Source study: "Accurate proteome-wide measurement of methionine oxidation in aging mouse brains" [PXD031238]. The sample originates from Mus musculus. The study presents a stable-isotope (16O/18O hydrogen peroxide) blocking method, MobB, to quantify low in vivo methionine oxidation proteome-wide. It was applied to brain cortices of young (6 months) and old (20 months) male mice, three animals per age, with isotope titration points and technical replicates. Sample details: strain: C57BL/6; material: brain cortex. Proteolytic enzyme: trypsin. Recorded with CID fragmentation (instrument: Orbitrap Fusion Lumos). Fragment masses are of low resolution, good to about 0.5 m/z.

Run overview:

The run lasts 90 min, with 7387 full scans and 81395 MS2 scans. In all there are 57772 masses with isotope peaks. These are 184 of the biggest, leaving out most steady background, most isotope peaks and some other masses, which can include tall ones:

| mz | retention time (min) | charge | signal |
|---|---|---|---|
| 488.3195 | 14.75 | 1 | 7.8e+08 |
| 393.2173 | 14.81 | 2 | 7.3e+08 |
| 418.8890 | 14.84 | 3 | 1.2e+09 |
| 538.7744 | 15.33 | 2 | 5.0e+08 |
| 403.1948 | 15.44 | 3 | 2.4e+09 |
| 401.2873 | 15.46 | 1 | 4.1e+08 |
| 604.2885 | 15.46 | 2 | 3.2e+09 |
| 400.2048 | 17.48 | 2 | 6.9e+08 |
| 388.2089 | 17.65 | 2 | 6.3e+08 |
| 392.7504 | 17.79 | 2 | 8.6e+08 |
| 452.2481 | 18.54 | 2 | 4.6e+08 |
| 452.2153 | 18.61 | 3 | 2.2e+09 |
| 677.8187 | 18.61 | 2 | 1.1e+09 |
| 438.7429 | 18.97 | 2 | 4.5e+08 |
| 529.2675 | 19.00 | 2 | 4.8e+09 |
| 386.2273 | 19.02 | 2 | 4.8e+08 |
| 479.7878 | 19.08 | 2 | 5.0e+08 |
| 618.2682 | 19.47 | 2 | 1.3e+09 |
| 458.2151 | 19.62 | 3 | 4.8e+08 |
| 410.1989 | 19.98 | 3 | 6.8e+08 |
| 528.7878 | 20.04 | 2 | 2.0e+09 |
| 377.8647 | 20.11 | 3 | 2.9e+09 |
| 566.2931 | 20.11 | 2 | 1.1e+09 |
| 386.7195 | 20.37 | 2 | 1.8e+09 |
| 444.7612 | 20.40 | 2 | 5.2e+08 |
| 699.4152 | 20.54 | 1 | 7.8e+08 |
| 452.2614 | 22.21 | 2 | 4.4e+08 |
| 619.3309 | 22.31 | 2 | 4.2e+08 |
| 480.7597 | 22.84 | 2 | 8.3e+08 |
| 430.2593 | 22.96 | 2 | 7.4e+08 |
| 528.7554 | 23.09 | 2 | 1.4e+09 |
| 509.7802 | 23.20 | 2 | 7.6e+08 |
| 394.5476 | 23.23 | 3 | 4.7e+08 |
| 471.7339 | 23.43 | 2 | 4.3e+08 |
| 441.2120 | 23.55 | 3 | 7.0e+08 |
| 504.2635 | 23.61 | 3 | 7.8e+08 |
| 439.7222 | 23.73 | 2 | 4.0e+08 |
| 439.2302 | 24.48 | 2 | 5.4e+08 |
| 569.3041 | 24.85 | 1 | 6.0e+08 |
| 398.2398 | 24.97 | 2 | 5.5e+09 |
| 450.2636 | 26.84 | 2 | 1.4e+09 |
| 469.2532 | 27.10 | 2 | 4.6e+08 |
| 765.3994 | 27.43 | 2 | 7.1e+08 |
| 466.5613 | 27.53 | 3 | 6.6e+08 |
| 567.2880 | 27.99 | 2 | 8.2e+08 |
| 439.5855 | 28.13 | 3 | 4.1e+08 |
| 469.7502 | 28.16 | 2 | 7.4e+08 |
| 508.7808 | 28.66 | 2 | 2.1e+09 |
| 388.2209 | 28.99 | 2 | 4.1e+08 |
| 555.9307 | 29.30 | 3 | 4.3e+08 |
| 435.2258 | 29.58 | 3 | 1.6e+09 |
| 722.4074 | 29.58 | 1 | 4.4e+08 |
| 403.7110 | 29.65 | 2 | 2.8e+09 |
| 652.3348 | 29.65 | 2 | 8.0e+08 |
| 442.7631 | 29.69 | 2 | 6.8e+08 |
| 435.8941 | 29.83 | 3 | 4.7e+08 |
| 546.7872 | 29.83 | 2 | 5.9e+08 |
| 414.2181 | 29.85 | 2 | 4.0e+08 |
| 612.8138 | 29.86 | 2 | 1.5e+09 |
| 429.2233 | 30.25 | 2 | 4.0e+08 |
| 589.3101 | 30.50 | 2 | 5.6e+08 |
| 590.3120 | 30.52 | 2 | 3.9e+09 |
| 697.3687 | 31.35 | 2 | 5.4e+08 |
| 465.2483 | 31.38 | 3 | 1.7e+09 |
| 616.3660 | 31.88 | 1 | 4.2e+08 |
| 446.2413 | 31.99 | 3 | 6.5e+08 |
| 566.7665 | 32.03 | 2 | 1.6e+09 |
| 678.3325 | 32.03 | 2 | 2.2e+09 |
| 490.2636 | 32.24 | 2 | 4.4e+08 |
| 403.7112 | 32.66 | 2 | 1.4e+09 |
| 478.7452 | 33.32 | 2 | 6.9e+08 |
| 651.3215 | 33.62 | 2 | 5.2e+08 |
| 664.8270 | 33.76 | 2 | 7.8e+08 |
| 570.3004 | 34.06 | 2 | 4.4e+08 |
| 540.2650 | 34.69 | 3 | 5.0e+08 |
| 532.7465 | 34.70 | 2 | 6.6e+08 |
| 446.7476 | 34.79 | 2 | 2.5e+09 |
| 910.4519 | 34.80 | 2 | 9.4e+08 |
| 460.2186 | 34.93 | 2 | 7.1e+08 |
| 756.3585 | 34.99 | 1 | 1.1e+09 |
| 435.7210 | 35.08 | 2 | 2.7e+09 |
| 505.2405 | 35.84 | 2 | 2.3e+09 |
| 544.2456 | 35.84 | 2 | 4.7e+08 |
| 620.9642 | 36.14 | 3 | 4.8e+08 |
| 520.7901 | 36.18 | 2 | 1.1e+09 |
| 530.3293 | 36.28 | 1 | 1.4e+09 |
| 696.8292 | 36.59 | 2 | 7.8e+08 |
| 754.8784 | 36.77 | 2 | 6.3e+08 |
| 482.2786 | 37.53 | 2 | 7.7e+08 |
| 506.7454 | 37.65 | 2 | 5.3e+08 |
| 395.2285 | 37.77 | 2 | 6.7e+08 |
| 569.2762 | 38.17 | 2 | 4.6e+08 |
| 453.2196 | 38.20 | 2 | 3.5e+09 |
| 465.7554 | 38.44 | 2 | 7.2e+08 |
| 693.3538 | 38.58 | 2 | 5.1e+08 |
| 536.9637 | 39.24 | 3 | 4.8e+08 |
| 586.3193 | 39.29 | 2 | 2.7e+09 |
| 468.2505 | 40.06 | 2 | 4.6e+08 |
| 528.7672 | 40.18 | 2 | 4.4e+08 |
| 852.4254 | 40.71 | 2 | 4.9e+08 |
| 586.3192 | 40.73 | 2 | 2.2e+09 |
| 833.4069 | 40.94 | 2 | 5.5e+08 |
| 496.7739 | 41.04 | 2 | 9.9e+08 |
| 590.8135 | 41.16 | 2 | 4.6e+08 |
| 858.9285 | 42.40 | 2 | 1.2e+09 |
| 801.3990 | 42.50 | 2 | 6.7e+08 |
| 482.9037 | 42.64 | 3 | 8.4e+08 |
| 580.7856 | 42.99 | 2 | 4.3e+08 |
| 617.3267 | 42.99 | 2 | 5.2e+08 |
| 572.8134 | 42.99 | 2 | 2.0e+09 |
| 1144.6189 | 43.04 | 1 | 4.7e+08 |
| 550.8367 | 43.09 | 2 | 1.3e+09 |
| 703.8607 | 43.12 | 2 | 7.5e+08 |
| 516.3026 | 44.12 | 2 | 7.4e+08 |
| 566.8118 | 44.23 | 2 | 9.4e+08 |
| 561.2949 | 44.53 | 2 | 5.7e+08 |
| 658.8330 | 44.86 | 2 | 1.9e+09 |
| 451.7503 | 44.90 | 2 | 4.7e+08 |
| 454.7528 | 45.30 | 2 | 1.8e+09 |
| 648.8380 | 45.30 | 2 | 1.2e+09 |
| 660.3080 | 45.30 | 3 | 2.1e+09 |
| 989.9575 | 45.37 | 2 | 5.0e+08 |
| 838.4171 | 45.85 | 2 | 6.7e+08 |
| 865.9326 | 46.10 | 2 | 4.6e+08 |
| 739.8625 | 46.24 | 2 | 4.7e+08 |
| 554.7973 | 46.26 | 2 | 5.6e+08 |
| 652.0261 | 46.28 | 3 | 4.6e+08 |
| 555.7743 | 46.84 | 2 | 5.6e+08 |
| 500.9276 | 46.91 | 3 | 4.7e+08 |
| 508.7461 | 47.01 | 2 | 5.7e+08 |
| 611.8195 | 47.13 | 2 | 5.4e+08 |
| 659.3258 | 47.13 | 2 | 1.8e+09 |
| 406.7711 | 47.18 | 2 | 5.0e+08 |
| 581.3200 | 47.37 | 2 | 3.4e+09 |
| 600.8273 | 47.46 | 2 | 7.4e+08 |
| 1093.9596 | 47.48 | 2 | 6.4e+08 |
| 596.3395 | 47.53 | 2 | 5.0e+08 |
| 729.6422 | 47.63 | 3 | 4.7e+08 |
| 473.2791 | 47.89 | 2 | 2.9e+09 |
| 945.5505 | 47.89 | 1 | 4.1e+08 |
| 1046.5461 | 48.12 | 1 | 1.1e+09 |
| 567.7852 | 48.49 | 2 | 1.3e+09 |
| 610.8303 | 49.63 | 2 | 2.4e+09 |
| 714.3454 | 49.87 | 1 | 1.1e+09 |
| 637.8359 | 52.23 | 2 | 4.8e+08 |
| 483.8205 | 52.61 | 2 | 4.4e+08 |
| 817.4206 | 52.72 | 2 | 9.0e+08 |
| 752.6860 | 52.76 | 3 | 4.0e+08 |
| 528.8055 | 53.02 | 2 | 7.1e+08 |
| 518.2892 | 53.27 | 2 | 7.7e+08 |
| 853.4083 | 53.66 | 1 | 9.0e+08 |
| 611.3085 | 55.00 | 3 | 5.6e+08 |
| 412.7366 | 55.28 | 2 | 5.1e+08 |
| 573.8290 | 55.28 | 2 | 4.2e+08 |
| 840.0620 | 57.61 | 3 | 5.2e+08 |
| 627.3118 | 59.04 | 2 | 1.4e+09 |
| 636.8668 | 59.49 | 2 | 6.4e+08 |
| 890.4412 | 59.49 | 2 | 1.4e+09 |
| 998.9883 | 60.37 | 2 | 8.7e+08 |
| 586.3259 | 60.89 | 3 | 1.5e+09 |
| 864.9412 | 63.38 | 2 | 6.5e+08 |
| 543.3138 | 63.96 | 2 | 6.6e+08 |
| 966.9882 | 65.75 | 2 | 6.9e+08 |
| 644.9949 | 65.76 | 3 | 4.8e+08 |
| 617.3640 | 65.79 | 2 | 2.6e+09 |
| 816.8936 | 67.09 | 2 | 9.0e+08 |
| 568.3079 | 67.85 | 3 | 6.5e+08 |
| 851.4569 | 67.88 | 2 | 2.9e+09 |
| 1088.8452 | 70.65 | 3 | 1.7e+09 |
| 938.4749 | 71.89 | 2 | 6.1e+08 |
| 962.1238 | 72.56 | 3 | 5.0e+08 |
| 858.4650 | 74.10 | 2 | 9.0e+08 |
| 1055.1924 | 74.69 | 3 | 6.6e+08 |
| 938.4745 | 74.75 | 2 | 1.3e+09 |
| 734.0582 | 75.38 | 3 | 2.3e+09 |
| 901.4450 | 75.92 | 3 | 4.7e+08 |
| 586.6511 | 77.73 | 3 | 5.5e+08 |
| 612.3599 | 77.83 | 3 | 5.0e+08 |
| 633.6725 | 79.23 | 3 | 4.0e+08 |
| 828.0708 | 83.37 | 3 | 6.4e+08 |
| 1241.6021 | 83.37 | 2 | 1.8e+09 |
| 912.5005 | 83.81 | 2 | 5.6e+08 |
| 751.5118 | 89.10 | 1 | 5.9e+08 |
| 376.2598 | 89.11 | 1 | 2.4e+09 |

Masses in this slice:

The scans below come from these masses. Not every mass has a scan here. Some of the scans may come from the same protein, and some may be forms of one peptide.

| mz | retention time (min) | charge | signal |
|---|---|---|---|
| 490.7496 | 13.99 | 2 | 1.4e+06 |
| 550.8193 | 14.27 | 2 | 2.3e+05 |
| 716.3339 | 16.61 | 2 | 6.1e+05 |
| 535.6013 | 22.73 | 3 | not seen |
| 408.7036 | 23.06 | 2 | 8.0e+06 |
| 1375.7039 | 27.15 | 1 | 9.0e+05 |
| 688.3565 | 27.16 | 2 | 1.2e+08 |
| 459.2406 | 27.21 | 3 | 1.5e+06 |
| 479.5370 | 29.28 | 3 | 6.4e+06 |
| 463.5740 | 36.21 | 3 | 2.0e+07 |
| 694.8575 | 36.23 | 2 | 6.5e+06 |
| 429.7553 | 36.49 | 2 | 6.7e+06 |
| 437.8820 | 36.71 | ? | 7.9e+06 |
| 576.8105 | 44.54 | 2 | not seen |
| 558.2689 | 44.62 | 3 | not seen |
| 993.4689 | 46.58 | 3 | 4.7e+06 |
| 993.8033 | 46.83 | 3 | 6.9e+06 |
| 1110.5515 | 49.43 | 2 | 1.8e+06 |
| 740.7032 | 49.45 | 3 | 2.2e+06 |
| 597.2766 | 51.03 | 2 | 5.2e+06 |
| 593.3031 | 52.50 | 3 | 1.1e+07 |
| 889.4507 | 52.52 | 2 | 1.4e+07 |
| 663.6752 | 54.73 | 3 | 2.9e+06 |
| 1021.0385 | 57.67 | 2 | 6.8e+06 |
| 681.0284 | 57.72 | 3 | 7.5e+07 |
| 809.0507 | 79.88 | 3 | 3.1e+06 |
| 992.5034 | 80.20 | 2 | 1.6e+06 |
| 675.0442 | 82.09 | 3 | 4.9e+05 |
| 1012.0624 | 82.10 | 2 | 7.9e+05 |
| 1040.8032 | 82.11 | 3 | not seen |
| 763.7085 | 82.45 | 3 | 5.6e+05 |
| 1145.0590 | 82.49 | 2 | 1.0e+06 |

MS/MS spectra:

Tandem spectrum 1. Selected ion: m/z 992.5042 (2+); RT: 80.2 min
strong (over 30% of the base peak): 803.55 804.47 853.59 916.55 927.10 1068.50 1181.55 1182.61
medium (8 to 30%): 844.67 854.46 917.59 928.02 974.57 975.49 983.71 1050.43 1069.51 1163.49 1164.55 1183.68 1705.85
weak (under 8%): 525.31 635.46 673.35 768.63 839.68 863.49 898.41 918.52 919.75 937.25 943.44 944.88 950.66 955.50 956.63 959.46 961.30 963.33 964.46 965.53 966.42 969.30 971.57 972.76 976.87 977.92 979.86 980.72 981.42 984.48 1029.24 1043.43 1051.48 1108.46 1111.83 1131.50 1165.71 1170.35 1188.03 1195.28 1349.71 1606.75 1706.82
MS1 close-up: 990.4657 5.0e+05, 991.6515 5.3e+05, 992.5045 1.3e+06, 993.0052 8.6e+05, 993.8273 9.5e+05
Peptide call: EEGVGGSGGGPALLPAEGAVFL
Probability: 90%
Labelled peaks: 635.46 [y6]; 803.55 [y8]; 916.55 [y9]; 673.35 [b8]; 955.50 [b12]; 1068.50 [b13]; 1181.55 [b14]; 1349.71 [b16]; 1606.75 [b19]; 1705.85 [b20]; 898.41 [y9-H2O]; 1050.43 [b13-H2O]; 1163.49 [b14-H2O]; 983.71 [prec-H2O++]; 804.47 [y8 isotope]; 917.59 [y9 isotope]; 1069.51 [b13 isotope]; 1164.55 [b14-H2O isotope]; 1182.61 [b14 isotope]; 1706.82 [b20 isotope]

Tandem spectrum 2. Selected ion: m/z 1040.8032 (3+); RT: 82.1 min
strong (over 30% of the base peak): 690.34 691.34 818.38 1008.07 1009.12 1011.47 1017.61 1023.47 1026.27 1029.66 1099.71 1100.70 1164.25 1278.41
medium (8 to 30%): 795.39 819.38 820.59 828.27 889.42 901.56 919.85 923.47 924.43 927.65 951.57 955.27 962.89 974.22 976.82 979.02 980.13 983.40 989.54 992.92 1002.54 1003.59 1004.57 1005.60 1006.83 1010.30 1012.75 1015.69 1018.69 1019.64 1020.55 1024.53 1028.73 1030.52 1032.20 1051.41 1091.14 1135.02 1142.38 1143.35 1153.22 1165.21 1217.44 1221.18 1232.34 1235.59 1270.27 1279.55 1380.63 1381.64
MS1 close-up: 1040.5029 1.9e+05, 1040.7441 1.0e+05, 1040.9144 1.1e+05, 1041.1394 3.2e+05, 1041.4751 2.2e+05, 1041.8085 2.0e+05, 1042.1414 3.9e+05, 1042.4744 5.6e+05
Peptide call: VLTC(triox)TDLEQGPNFFLDFENAQPTESEK
Probability: 35%
Labelled peaks: 690.34 [y6]; 818.38 [y7]; 889.42 [y8]; 1003.59 [y9]; 1279.55 [y11]; 901.56 [y15++]; 1099.71 [y19++]; 1164.25 [y20++]; 1278.41 [y22++]; 923.47 [b8]; 1051.41 [b9]; 691.34 [y6 isotope]; 1004.57 [y9 isotope]

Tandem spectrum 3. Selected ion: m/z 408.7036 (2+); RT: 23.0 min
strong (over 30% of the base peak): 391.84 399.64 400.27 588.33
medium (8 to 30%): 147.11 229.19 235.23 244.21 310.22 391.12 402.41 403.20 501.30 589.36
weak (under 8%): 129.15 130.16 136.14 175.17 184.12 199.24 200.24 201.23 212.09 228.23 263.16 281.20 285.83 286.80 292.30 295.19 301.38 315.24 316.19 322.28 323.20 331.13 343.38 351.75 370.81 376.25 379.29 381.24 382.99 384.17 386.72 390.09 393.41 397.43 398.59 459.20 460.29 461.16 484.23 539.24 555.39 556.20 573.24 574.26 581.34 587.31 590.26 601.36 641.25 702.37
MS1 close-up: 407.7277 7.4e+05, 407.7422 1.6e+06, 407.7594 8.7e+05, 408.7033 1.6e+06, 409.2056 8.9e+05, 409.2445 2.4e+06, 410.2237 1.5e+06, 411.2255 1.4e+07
Peptide call: NNSWAPK
Probability: 99%
Labelled peaks: 147.11 [y1]; 244.21 [y2]; 315.24 [y3]; 501.30 [y4]; 588.33 [y5]; 702.37 [y6]; 229.19 [b2]; 573.24 [b5]; 129.15 [y1-H2O]; 212.09 [b2-NH3]; 556.20 [b5-NH3]; 399.64 [prec-H2O++]; 574.26 [b5 isotope]; 589.36 [y5 isotope]

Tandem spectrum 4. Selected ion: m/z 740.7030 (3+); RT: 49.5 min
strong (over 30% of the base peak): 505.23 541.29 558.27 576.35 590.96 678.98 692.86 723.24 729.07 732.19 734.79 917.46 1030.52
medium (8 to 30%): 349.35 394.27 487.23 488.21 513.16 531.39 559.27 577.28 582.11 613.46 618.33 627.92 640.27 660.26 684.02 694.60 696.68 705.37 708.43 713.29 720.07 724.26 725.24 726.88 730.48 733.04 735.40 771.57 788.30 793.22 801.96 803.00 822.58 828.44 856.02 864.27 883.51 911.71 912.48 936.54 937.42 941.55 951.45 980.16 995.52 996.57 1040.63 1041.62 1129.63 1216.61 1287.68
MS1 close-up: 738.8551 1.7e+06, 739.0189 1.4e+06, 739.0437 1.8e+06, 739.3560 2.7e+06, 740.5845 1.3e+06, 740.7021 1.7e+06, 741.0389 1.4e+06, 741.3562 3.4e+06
Peptide call: LGDSSSAPLLVTQSEGTDLSSR
Probability: 90%
Labelled peaks: 349.35 [y3]; 735.40 [y7]; 864.27 [y8]; 951.45 [y9]; 590.96 [y11++]; 640.27 [y12++]; 801.96 [y15++]; 618.33 [b7]; 828.44 [b9]; 941.55 [b10]; 1040.63 [b11]; 678.98 [b14++]; 822.58 [b17++]; 936.54 [b19++]; 980.16 [b20++]; 734.79 [prec-H2O+++]; 1041.62 [b11 isotope]

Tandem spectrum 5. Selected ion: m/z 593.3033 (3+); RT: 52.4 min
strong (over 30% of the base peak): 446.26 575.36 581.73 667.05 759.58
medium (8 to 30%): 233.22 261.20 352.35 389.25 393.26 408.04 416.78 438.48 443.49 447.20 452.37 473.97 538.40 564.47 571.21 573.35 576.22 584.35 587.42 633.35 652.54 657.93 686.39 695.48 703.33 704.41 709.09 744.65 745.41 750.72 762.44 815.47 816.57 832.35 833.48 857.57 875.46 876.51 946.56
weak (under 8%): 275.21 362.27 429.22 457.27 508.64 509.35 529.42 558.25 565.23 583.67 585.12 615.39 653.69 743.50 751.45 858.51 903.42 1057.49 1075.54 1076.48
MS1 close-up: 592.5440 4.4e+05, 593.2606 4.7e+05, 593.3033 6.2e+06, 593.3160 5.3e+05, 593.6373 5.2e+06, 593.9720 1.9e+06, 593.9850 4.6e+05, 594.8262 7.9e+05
Peptide call: FITLGTEIAEQEGNQK
Probability: 99%
Labelled peaks: 275.21 [y2]; 389.25 [y3]; 446.26 [y4]; 575.36 [y5]; 703.33 [y6]; 352.35 [y6++]; 832.35 [y7]; 416.78 [y7++]; 903.42 [y8]; 452.37 [y8++]; 508.64 [y9++]; 573.35 [y10++]; 652.54 [y12++]; 709.09 [y13++]; 759.58 [y14++]; 261.20 [b2]; 362.27 [b3]; 633.35 [b6]; 762.44 [b7]; 875.46 [b8]; 438.48 [b8++]; 946.56 [b9]; 473.97 [b9++]; 1075.54 [b10]; 538.40 [b10++]; 667.05 [b12++]; 695.48 [b13++]; 558.25 [y5-NH3]; 564.47 [y10-H2O++]; 457.27 [b4-H2O]; 1057.49 [b10-H2O]; 529.42 [b10-H2O++]; 657.93 [b12-H2O++]; 743.50 [b14-H2O++]; 233.22 [a2]; 686.39 [b13-H2O++ or y6-NH3]; 587.42 [prec-H2O+++]; 447.20 [y4 isotope]; 576.22 [y5 isotope]; 704.41 [y6 isotope]; 833.48 [y7 isotope]; 876.51 [b8 isotope]; 1076.48 [b10 isotope]

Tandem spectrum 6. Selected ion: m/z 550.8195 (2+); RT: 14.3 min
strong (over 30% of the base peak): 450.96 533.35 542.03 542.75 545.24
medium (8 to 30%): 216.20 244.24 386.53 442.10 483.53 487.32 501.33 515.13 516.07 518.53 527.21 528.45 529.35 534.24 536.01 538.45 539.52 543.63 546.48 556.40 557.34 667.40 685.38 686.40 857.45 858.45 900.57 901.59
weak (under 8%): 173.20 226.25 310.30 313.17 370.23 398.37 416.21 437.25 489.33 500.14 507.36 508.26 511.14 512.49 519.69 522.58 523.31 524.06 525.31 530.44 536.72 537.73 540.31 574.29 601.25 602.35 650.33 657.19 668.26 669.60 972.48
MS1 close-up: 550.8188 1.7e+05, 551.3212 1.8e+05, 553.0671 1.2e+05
Peptide call: SLSKEPSKPK
Probability: 99%
Labelled peaks: 244.24 [y2]; 556.40 [y5]; 685.38 [y6]; 900.57 [y8]; 450.96 [y8++]; 507.36 [y9++]; 416.21 [b4]; 545.24 [b5]; 857.45 [b8]; 226.25 [y2-H2O]; 667.40 [y6-H2O]; 527.21 [b5-H2O]; 173.20 [a2]; 542.03 [prec-H2O++]; 542.75 [prec-NH3++]; 557.34 [y5 isotope]; 668.26 [y6-H2O isotope]; 686.40 [y6 isotope]; 858.45 [b8 isotope]

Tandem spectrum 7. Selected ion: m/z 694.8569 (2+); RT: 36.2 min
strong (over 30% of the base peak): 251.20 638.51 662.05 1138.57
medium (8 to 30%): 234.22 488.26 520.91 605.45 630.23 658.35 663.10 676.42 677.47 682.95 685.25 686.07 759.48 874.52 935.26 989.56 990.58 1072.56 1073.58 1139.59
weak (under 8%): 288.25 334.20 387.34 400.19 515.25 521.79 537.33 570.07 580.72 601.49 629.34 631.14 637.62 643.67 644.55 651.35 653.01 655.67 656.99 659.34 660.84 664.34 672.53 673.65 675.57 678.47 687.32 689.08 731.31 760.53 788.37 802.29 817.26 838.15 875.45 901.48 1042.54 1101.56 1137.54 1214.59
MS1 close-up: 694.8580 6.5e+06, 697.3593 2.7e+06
Peptide call: IHM(ox)DDTGLTVLR isolated at M+2
Probability: 90%
Labelled peaks: 288.25 [y2]; 387.34 [y3]; 488.26 [y4]; 601.49 [y5]; 658.35 [y6]; 759.48 [y7]; 874.52 [y8]; 989.56 [y9]; 251.20 [b2]; 659.34 [y6 isotope]; 760.53 [y7 isotope]; 875.45 [y8 isotope]; 990.58 [y9 isotope]

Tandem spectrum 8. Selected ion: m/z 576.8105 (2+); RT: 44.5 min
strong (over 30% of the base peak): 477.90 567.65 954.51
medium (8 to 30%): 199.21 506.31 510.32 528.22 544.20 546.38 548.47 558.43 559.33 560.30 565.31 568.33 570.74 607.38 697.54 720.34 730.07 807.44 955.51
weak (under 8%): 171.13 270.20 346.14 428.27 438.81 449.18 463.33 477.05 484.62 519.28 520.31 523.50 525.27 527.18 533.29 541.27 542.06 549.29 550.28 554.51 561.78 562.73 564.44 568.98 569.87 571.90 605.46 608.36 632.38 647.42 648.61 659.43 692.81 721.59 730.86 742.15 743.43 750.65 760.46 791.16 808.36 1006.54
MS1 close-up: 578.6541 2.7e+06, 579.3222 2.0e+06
Peptide call: VVFSLTTEEK
Probability: 99%
Labelled peaks: 506.31 [y4]; 607.38 [y5]; 720.34 [y6]; 807.44 [y7]; 954.51 [y8]; 477.90 [y8++]; 199.21 [b2]; 546.38 [b5]; 647.42 [b6]; 1006.54 [b9]; 171.13 [a2]; 567.65 [prec-H2O++]; 608.36 [y5 isotope]; 808.36 [y7 isotope]; 955.51 [y8 isotope]

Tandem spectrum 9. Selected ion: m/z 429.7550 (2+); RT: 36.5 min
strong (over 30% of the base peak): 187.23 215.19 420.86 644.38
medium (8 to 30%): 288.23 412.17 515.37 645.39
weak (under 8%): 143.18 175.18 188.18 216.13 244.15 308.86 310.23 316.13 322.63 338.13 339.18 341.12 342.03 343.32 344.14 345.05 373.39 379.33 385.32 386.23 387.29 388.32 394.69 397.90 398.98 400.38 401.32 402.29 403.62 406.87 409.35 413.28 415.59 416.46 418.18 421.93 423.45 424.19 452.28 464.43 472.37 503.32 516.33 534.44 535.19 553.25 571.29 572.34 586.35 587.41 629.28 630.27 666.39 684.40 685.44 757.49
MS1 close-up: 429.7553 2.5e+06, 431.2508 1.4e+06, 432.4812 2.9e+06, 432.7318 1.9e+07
Peptide call: TLEQVLR
Probability: 99%
Labelled peaks: 175.18 [y1]; 288.23 [y2]; 387.29 [y3]; 515.37 [y4]; 644.38 [y5]; 379.33 [y6++]; 215.19 [b2]; 344.14 [b3]; 472.37 [b4]; 571.29 [b5]; 684.40 [b6]; 666.39 [b6-H2O]; 187.23 [a2]; 420.86 [prec-H2O++]; 388.32 [y3 isotope]; 516.33 [y4 isotope]; 572.34 [b5 isotope]; 645.39 [y5 isotope]; 685.44 [b6 isotope]

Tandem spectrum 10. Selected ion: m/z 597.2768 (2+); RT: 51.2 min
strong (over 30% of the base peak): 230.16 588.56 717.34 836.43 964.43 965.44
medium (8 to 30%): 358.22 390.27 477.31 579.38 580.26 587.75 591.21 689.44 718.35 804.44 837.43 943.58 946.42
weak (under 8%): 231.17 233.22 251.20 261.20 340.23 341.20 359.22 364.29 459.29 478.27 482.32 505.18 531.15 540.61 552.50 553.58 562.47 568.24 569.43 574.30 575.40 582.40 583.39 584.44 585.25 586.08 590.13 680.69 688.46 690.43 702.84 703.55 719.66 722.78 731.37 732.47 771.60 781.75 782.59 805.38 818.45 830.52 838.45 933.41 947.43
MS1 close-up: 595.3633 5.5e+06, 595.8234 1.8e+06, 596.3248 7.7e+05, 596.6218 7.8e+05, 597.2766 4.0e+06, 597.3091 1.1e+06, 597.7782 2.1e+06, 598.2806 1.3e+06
Peptide call: FLESPDFQPN
Probability: 99%
Labelled peaks: 230.16 [y2]; 358.22 [y3]; 717.34 [y6]; 804.44 [y7]; 933.41 [y8]; 261.20 [b2]; 390.27 [b3]; 477.31 [b4]; 574.30 [b5]; 689.44 [b6]; 836.43 [b7]; 964.43 [b8]; 340.23 [y3-H2O]; 459.29 [b4-H2O]; 818.45 [b7-H2O]; 946.42 [b8-H2O]; 233.22 [a2]; 588.56 [prec-H2O++]; 359.22 [y3 isotope]; 478.27 [b4 isotope]; 718.35 [y6 isotope]; 805.38 [y7 isotope]; 837.43 [b7 isotope]; 965.44 [b8 isotope]

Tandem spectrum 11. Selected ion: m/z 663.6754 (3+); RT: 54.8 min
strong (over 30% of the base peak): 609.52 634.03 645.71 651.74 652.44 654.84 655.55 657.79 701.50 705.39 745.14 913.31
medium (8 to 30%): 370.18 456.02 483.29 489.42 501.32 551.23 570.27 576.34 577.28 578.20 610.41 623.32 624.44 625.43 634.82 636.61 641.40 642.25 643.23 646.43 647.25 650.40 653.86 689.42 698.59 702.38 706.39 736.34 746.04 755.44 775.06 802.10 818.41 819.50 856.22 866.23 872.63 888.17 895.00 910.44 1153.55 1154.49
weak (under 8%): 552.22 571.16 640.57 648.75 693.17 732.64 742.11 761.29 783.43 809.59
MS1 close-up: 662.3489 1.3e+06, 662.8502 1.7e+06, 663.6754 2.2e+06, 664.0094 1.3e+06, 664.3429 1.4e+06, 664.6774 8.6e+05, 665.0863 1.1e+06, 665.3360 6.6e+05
Peptide call: EEELSALRDQLESTQIK
Probability: 99%
Labelled peaks: 489.42 [y4]; 576.34 [y5]; 705.39 [y6]; 818.41 [y7]; 609.52 [y10++]; 701.50 [y12++]; 745.14 [y13++]; 866.23 [y15++]; 501.32 [b4]; 643.23 [b11++]; 483.29 [b4-H2O]; 570.27 [b5-H2O]; 634.03 [b11-H2O++]; 742.11 [b13-H2O++]; 370.18 [b3-H2O or y3-H2O]; 657.79 [prec-H2O+++]; 706.39 [y6 isotope]; 819.50 [y7 isotope]

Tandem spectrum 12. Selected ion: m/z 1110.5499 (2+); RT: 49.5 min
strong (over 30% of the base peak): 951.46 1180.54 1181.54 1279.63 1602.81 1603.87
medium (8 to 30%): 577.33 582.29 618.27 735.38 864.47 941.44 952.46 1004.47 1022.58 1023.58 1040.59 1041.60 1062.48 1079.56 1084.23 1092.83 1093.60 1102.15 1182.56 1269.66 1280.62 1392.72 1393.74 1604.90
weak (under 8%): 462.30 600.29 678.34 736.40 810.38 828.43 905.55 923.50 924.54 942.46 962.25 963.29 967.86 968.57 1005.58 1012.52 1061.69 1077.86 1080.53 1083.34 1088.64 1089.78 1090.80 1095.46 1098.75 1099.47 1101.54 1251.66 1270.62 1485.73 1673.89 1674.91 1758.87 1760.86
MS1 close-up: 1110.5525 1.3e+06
Same neutral mass as scan 4, in a different charge state and at about the same time. Shared peaks include scan 4's b7, b9, b10, b11, y7, y8 and y9.
Peptide call: LGDSSSAPLLVTQSEGTDLSSR
Probability: 99%
Labelled peaks: 462.30 [y4]; 577.33 [y5]; 678.34 [y6]; 735.38 [y7]; 864.47 [y8]; 951.46 [y9]; 1079.56 [y10]; 1180.54 [y11]; 1279.63 [y12]; 1392.72 [y13]; 1602.81 [y15]; 1673.89 [y16]; 1760.86 [y17]; 618.27 [b7]; 828.43 [b9]; 941.44 [b10]; 1040.59 [b11]; 1269.66 [b13]; 1485.73 [b15]; 1758.87 [b18]; 1062.48 [y10-NH3]; 600.29 [b7-H2O]; 810.38 [b9-H2O]; 923.50 [b10-H2O]; 1022.58 [b11-H2O]; 1251.66 [b13-H2O]; 1012.52 [a11]; 1101.54 [prec-H2O++]; 736.40 [y7 isotope]; 942.46 [b10 isotope]; 952.46 [y9 isotope]; 1023.58 [b11-H2O isotope]; 1041.60 [b11 isotope]; 1080.53 [y10 isotope]; 1181.54 [y11 isotope]; 1270.62 [b13 isotope]; 1280.62 [y12 isotope]; 1393.74 [y13 isotope]; 1603.87 [y15 isotope]; 1674.91 [y16 isotope]

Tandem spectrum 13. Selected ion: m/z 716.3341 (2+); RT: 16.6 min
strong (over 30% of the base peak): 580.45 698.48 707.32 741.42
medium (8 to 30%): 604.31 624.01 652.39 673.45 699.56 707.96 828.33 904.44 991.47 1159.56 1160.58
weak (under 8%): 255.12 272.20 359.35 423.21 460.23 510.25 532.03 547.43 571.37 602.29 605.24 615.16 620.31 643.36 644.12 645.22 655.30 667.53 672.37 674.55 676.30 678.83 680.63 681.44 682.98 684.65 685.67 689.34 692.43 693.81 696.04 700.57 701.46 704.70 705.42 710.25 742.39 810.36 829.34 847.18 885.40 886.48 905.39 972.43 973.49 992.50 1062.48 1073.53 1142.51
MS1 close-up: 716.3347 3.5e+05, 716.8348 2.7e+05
Peptide call: AGGSPASYHGSTSPR
Probability: 99%
Labelled peaks: 272.20 [y2]; 359.35 [y3]; 460.23 [y4]; 547.43 [y5]; 604.31 [y6]; 741.42 [y7]; 904.44 [y8]; 991.47 [y9]; 1062.48 [y10]; 1159.56 [y11]; 580.45 [y11++]; 624.01 [y12++]; 652.39 [y13++]; 828.33 [b9]; 885.40 [b10]; 972.43 [b11]; 1073.53 [b12]; 423.21 [b6-H2O]; 510.25 [b7-H2O]; 673.45 [b8-H2O]; 810.36 [b9-H2O]; 707.32 [prec-H2O++]; 605.24 [y6 isotope]; 674.55 [b8-H2O isotope]; 742.39 [y7 isotope]; 829.34 [b9 isotope]; 905.39 [y8 isotope]; 992.50 [y9 isotope]

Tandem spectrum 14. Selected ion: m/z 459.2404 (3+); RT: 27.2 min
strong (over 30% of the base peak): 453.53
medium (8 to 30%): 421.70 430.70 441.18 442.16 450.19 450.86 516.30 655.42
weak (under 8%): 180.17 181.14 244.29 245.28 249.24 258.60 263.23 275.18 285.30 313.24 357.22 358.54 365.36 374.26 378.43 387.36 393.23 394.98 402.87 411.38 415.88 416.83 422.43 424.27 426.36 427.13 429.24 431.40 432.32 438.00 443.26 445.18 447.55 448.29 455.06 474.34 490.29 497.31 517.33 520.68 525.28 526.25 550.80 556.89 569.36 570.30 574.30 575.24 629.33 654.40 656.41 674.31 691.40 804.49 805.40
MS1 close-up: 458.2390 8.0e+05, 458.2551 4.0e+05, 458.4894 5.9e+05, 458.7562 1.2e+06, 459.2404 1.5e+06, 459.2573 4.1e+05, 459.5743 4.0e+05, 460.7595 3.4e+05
Peptide call: VESTSVGSISPGGAK
Probability: 99%
Labelled peaks: 275.18 [y3]; 429.24 [y5]; 516.30 [y6]; 629.33 [y7]; 387.36 [y9++]; 430.70 [b9++]; 421.70 [b9-H2O++]; 453.53 [prec-H2O+++]; 517.33 [y6 isotope]

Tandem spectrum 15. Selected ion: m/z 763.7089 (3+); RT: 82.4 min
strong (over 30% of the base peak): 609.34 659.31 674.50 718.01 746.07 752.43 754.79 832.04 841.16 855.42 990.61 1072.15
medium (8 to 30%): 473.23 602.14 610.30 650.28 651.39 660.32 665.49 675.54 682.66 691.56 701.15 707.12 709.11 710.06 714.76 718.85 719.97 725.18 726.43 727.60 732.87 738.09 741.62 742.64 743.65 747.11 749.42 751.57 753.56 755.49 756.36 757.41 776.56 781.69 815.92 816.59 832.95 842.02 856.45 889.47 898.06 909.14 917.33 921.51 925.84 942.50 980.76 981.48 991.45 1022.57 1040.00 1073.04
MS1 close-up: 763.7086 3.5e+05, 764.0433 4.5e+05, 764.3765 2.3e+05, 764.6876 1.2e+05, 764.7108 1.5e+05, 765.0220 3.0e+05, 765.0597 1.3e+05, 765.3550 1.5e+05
Peptide call: FYQGIFVSPFLTETGEYYK
Probability: 99%
Labelled peaks: 473.23 [y3]; 602.14 [y4]; 659.31 [y5]; 889.47 [y7]; 674.50 [y11++]; 718.01 [y12++]; 841.16 [y14++]; 609.34 [b5]; 756.36 [b6]; 855.42 [b7]; 942.50 [b8]; 701.15 [b12++]; 815.92 [b14++]; 909.14 [b16++]; 990.61 [y8 or b17++]; 610.30 [b5 isotope]; 660.32 [y5 isotope]; 856.45 [b7 isotope]

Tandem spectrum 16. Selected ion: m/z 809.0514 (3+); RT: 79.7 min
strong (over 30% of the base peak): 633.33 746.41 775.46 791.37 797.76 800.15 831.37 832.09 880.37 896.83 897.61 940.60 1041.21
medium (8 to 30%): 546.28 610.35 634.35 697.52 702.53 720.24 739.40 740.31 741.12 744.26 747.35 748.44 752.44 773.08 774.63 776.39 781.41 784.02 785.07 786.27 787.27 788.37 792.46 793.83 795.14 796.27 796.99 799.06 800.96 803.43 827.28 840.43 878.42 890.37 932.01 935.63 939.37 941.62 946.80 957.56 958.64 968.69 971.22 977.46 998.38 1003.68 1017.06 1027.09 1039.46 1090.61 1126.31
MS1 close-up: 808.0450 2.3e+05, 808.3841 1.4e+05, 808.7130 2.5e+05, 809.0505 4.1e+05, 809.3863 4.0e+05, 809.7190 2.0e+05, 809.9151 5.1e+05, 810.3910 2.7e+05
Peptide call: ALYYWNNEYIM(ox)SLISDNAAR isolated at M+2
Probability: 55%
Labelled peaks: 546.28 [y5]; 633.33 [y6]; 746.41 [y7]; 739.40 [b11++]; 634.35 [y6 isotope]; 747.35 [y7 isotope]

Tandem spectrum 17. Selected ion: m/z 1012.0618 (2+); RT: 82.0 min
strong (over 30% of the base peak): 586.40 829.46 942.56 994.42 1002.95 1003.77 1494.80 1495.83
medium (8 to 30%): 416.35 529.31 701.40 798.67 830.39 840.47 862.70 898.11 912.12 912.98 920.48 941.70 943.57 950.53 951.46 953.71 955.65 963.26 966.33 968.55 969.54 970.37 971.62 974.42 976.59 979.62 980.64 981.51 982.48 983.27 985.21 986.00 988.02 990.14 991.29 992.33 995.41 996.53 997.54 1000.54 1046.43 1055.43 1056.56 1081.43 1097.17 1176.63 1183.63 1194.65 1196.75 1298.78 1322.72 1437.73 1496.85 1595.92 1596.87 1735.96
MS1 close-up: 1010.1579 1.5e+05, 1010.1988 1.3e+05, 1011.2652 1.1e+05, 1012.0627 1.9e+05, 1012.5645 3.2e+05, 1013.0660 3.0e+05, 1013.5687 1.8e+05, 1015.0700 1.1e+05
Peptide call: ISVQTPVDQLLQDGLQLR
Probability: 99%
Labelled peaks: 416.35 [y3]; 586.40 [y5]; 701.40 [y6]; 829.46 [y7]; 942.56 [y8]; 1183.63 [y10]; 1298.78 [y11]; 1494.80 [y13]; 1595.92 [y14]; 798.67 [y14++]; 862.70 [y15++]; 912.12 [y16++]; 955.65 [y17++]; 840.47 [b8]; 968.55 [b9]; 1194.65 [b11]; 1322.72 [b12]; 1437.73 [b13]; 1735.96 [b16]; 950.53 [b9-H2O]; 951.46 [b9-NH3]; 1176.63 [b11-H2O]; 529.31 [b5 or y4]; 1002.95 [prec-H2O++]; 830.39 [y7 isotope]; 943.57 [y8 isotope]; 1495.83 [y13 isotope]; 1596.87 [y14 isotope]

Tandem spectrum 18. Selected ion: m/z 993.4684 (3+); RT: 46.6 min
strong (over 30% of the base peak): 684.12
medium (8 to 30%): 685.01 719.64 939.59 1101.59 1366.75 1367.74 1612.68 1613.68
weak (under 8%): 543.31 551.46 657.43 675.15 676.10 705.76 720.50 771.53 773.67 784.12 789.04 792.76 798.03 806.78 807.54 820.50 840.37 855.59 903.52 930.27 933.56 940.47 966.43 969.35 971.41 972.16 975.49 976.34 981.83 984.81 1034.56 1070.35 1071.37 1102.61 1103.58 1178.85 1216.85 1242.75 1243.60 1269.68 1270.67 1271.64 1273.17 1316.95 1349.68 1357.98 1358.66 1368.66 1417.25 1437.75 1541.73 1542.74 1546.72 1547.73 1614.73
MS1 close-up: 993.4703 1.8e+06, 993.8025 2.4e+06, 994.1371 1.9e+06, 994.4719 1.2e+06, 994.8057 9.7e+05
Peptide call: M(ox)PTFESEETKDVEAPPAPQNSQLTWK isolated at M+2
Probability: 85%
Labelled peaks: 1101.59 [y9]; 551.46 [y9++]; 1269.68 [y11]; 1366.75 [y12]; 684.12 [y12++]; 719.64 [y13++]; 784.12 [y14++]; 1070.35 [y19++]; 1242.75 [y22++]; 939.59 [a8]; 1102.61 [y9 isotope]; 1270.67 [y11 isotope]; 1367.74 [y12 isotope]

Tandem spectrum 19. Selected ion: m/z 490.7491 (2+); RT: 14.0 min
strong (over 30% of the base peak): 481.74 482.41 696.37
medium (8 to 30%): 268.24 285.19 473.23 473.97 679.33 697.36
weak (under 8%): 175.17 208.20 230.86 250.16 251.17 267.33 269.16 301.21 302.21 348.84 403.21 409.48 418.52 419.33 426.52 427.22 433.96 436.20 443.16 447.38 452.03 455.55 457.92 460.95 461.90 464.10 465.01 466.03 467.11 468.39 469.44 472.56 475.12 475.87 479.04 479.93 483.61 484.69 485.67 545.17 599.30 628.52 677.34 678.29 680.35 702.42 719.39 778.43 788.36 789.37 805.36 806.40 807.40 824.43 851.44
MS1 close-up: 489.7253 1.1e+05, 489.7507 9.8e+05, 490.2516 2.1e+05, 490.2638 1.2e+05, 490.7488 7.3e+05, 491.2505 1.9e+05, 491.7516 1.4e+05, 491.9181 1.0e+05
Peptide call: QRPYSSSR
Probability: 99%
Labelled peaks: 175.17 [y1]; 436.20 [y4]; 696.37 [y6]; 348.84 [y6++]; 285.19 [b2]; 806.40 [b7]; 678.29 [y6-H2O]; 679.33 [y6-NH3]; 268.24 [b2-NH3]; 481.74 [prec-H2O++]; 680.35 [y6-NH3 isotope]; 697.36 [y6 isotope]; 807.40 [b7 isotope]

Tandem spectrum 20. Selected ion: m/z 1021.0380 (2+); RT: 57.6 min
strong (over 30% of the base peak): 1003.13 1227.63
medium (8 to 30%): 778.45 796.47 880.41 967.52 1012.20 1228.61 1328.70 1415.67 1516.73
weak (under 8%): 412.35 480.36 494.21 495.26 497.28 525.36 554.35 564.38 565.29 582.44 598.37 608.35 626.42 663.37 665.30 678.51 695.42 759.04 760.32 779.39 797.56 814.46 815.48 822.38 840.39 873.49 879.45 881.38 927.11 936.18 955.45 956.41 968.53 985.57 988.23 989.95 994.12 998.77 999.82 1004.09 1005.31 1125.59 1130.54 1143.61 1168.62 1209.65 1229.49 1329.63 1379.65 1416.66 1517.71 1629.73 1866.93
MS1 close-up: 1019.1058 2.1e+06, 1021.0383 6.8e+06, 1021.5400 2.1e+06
Peptide call: GLLGALTSTPYSPTQHLER
Probability: 99%
Labelled peaks: 554.35 [y4]; 880.41 [y7]; 967.52 [y8]; 1130.54 [y9]; 1227.63 [y10]; 1328.70 [y11]; 1415.67 [y12]; 1516.73 [y13]; 759.04 [y13++]; 1629.73 [y14]; 815.48 [y14++]; 879.45 [y16++]; 936.18 [y17++]; 412.35 [b5]; 525.36 [b6]; 626.42 [b7]; 814.46 [b9]; 1866.93 [b18]; 665.30 [y5-NH3]; 1209.65 [y10-H2O]; 608.35 [b7-H2O]; 695.42 [b8-H2O]; 796.47 [b9-H2O]; 1143.61 [b12-H2O]; 497.28 [a6]; 598.37 [a7]; 1012.20 [prec-H2O++]; 797.56 [b9-H2O isotope]; 881.38 [y7 isotope]; 968.53 [y8 isotope]; 1228.61 [y10 isotope]; 1329.63 [y11 isotope]; 1416.66 [y12 isotope]; 1517.71 [y13 isotope]

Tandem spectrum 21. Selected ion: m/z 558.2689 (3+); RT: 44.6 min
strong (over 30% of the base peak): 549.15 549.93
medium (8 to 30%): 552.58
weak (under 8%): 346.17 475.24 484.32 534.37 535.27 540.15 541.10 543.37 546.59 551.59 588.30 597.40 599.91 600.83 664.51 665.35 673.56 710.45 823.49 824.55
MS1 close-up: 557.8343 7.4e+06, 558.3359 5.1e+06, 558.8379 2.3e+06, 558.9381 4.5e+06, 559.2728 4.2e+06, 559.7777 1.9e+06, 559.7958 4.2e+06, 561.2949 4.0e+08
Peptide call: HLTM(ox)DDLATALEGNR
Probability: 60%
Labelled peaks: 346.17 [y3]; 475.24 [y4]; 599.91 [b11++]; 664.51 [b12++]; 534.37 [b10-H2O++]; 552.58 [prec-H2O+++]

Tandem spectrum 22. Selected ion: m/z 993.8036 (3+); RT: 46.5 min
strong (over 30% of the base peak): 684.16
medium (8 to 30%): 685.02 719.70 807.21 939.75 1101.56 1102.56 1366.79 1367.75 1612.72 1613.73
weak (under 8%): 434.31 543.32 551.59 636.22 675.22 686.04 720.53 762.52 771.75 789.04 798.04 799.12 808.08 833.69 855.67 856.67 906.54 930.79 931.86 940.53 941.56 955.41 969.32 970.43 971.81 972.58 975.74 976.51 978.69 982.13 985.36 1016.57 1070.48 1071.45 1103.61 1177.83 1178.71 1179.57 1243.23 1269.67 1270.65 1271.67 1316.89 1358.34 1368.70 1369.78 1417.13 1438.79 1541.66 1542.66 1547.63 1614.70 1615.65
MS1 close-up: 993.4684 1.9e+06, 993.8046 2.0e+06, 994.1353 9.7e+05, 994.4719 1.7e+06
Peptide call: M(ox)PTFESEETKDVEAPPAPQN(deam)SQLTWK isolated at M+2
Probability: 70%
Alternatives: M(ox)PTFESEETKDVEAPPAPQ(deam)NSQLTWK isolated at M+2 (prob. 15%)
Labelled peaks (top candidate): 1102.56 [y9]; 1270.65 [y11]; 1367.75 [y12]; 684.16 [y12++]; 1438.79 [y13]; 719.70 [y13++]; 1070.48 [y19++]; 1178.71 [y21++]; 1243.23 [y22++]; 1316.89 [y23++]; 1358.34 [y24-H2O++]; 1103.61 [y9 isotope]; 1271.67 [y11 isotope]; 1368.70 [y12 isotope]

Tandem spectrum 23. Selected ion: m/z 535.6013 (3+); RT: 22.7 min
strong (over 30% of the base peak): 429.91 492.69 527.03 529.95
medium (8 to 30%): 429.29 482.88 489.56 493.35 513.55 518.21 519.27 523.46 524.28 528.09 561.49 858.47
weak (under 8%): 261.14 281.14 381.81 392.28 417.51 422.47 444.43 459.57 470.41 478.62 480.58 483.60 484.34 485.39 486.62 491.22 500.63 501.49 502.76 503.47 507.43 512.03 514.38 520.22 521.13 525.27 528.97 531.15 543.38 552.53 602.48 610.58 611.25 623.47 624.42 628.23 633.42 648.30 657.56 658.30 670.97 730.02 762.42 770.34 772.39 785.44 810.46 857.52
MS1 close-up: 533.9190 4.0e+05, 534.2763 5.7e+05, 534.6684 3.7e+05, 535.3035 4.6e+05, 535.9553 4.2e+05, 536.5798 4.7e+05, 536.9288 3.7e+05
Peptide call: IGDVVGSSGANQQTSGK
Probability: 99%
Labelled peaks: 392.28 [y4]; 648.30 [y6]; 762.42 [y7]; 489.56 [y10++]; 561.49 [y12++]; 484.34 [b5]; 628.23 [b7]; 772.39 [b9]; 523.46 [b6-H2O]; 529.95 [prec-H2O+++]

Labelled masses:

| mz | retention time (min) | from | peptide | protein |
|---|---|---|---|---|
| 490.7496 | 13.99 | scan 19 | QRPYSSSR | Ctnnd2 |
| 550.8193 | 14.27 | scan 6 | SLSKEPSKPK | Nefh |
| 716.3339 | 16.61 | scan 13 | AGGSPASYHGSTSPR | Epn2 |
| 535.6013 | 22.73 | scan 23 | IGDVVGSSGANQQTSGK | Plaa |
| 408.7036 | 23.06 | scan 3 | NNSWAPK | Unc13a |
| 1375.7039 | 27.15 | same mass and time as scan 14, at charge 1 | VESTSVGSISPGGAK | Epb41l3 |
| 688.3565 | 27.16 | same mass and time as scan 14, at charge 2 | VESTSVGSISPGGAK | Epb41l3 |
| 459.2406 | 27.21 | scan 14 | VESTSVGSISPGGAK | Epb41l3 |
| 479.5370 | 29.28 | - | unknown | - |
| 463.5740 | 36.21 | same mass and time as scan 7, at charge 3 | IHM(ox)DDTGLTVLR isolated at M+2 | Unc13a |
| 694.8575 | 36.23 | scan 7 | IHM(ox)DDTGLTVLR isolated at M+2 | Unc13a |
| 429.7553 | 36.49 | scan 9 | TLEQVLR | Akap10 |
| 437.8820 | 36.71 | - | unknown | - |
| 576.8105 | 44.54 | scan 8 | VVFSLTTEEK | Ttc5 |
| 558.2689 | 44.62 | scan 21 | HLTM(ox)DDLATALEGNR (uncertain) | Bcat1, if the peptide is right |
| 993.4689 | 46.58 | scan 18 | M(ox)PTFESEETKDVEAPPAPQNSQLTWK isolated at M+2 | Strn3 |
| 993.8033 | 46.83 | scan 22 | M(ox)PTFESEETKDVEAPPAPQN(deam)SQLTWK isolated at M+2 (uncertain) | Strn3 |
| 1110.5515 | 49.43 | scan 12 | LGDSSSAPLLVTQSEGTDLSSR | Akap10 |
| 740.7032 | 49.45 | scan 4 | LGDSSSAPLLVTQSEGTDLSSR | Akap10 |
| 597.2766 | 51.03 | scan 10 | FLESPDFQPN | Ppp2r5d |
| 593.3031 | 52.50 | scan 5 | FITLGTEIAEQEGNQK | Kcna1 |
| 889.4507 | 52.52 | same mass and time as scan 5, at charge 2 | FITLGTEIAEQEGNQK | Kcna1 |
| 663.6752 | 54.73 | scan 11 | EEELSALRDQLESTQIK | Hip1 |
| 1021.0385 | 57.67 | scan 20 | GLLGALTSTPYSPTQHLER | Cyrib |
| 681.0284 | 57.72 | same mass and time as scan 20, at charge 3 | GLLGALTSTPYSPTQHLER | Cyrib |
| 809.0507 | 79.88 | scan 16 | ALYYWNNEYIM(ox)SLISDNAAR isolated at M+2 (uncertain) | Ppp2r5d, if the peptide is right |
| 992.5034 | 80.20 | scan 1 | EEGVGGSGGGPALLPAEGAVFL | Sbf1 |
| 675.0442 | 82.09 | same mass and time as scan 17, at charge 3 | ISVQTPVDQLLQDGLQLR | Sbf1 |
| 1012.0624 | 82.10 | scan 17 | ISVQTPVDQLLQDGLQLR | Sbf1 |
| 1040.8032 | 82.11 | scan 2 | VLTC(triox)TDLEQGPNFFLDFENAQPTESEK (only a guess) | Cyrib, if the peptide is right |
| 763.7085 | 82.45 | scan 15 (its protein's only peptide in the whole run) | FYQGIFVSPFLTETGEYYK | Cul2 (rests on one peptide) |
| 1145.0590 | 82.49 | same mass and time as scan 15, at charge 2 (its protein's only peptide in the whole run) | FYQGIFVSPFLTETGEYYK | Cul2 (rests on one peptide) |

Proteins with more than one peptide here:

- Scans 1 and 17: 2 peptides of Myotubularin-related protein 5 (Sbf1, Q6ZPE2). These scans cover residues 910-931 and 967-984 of its 1867 residues.
- Scans 3 and 7: 2 peptides of Protein unc-13 homolog A (Unc13a, Q4KUS2). These scans cover residues 1600-1606 and 1668-1679 of its 1712 residues.
- Scans 4, 9 and 12: 2 peptides of A-kinase anchor protein 10, mitochondrial (Akap10, O88845). These scans cover residues 125-131 and 207-228 of its 662 residues.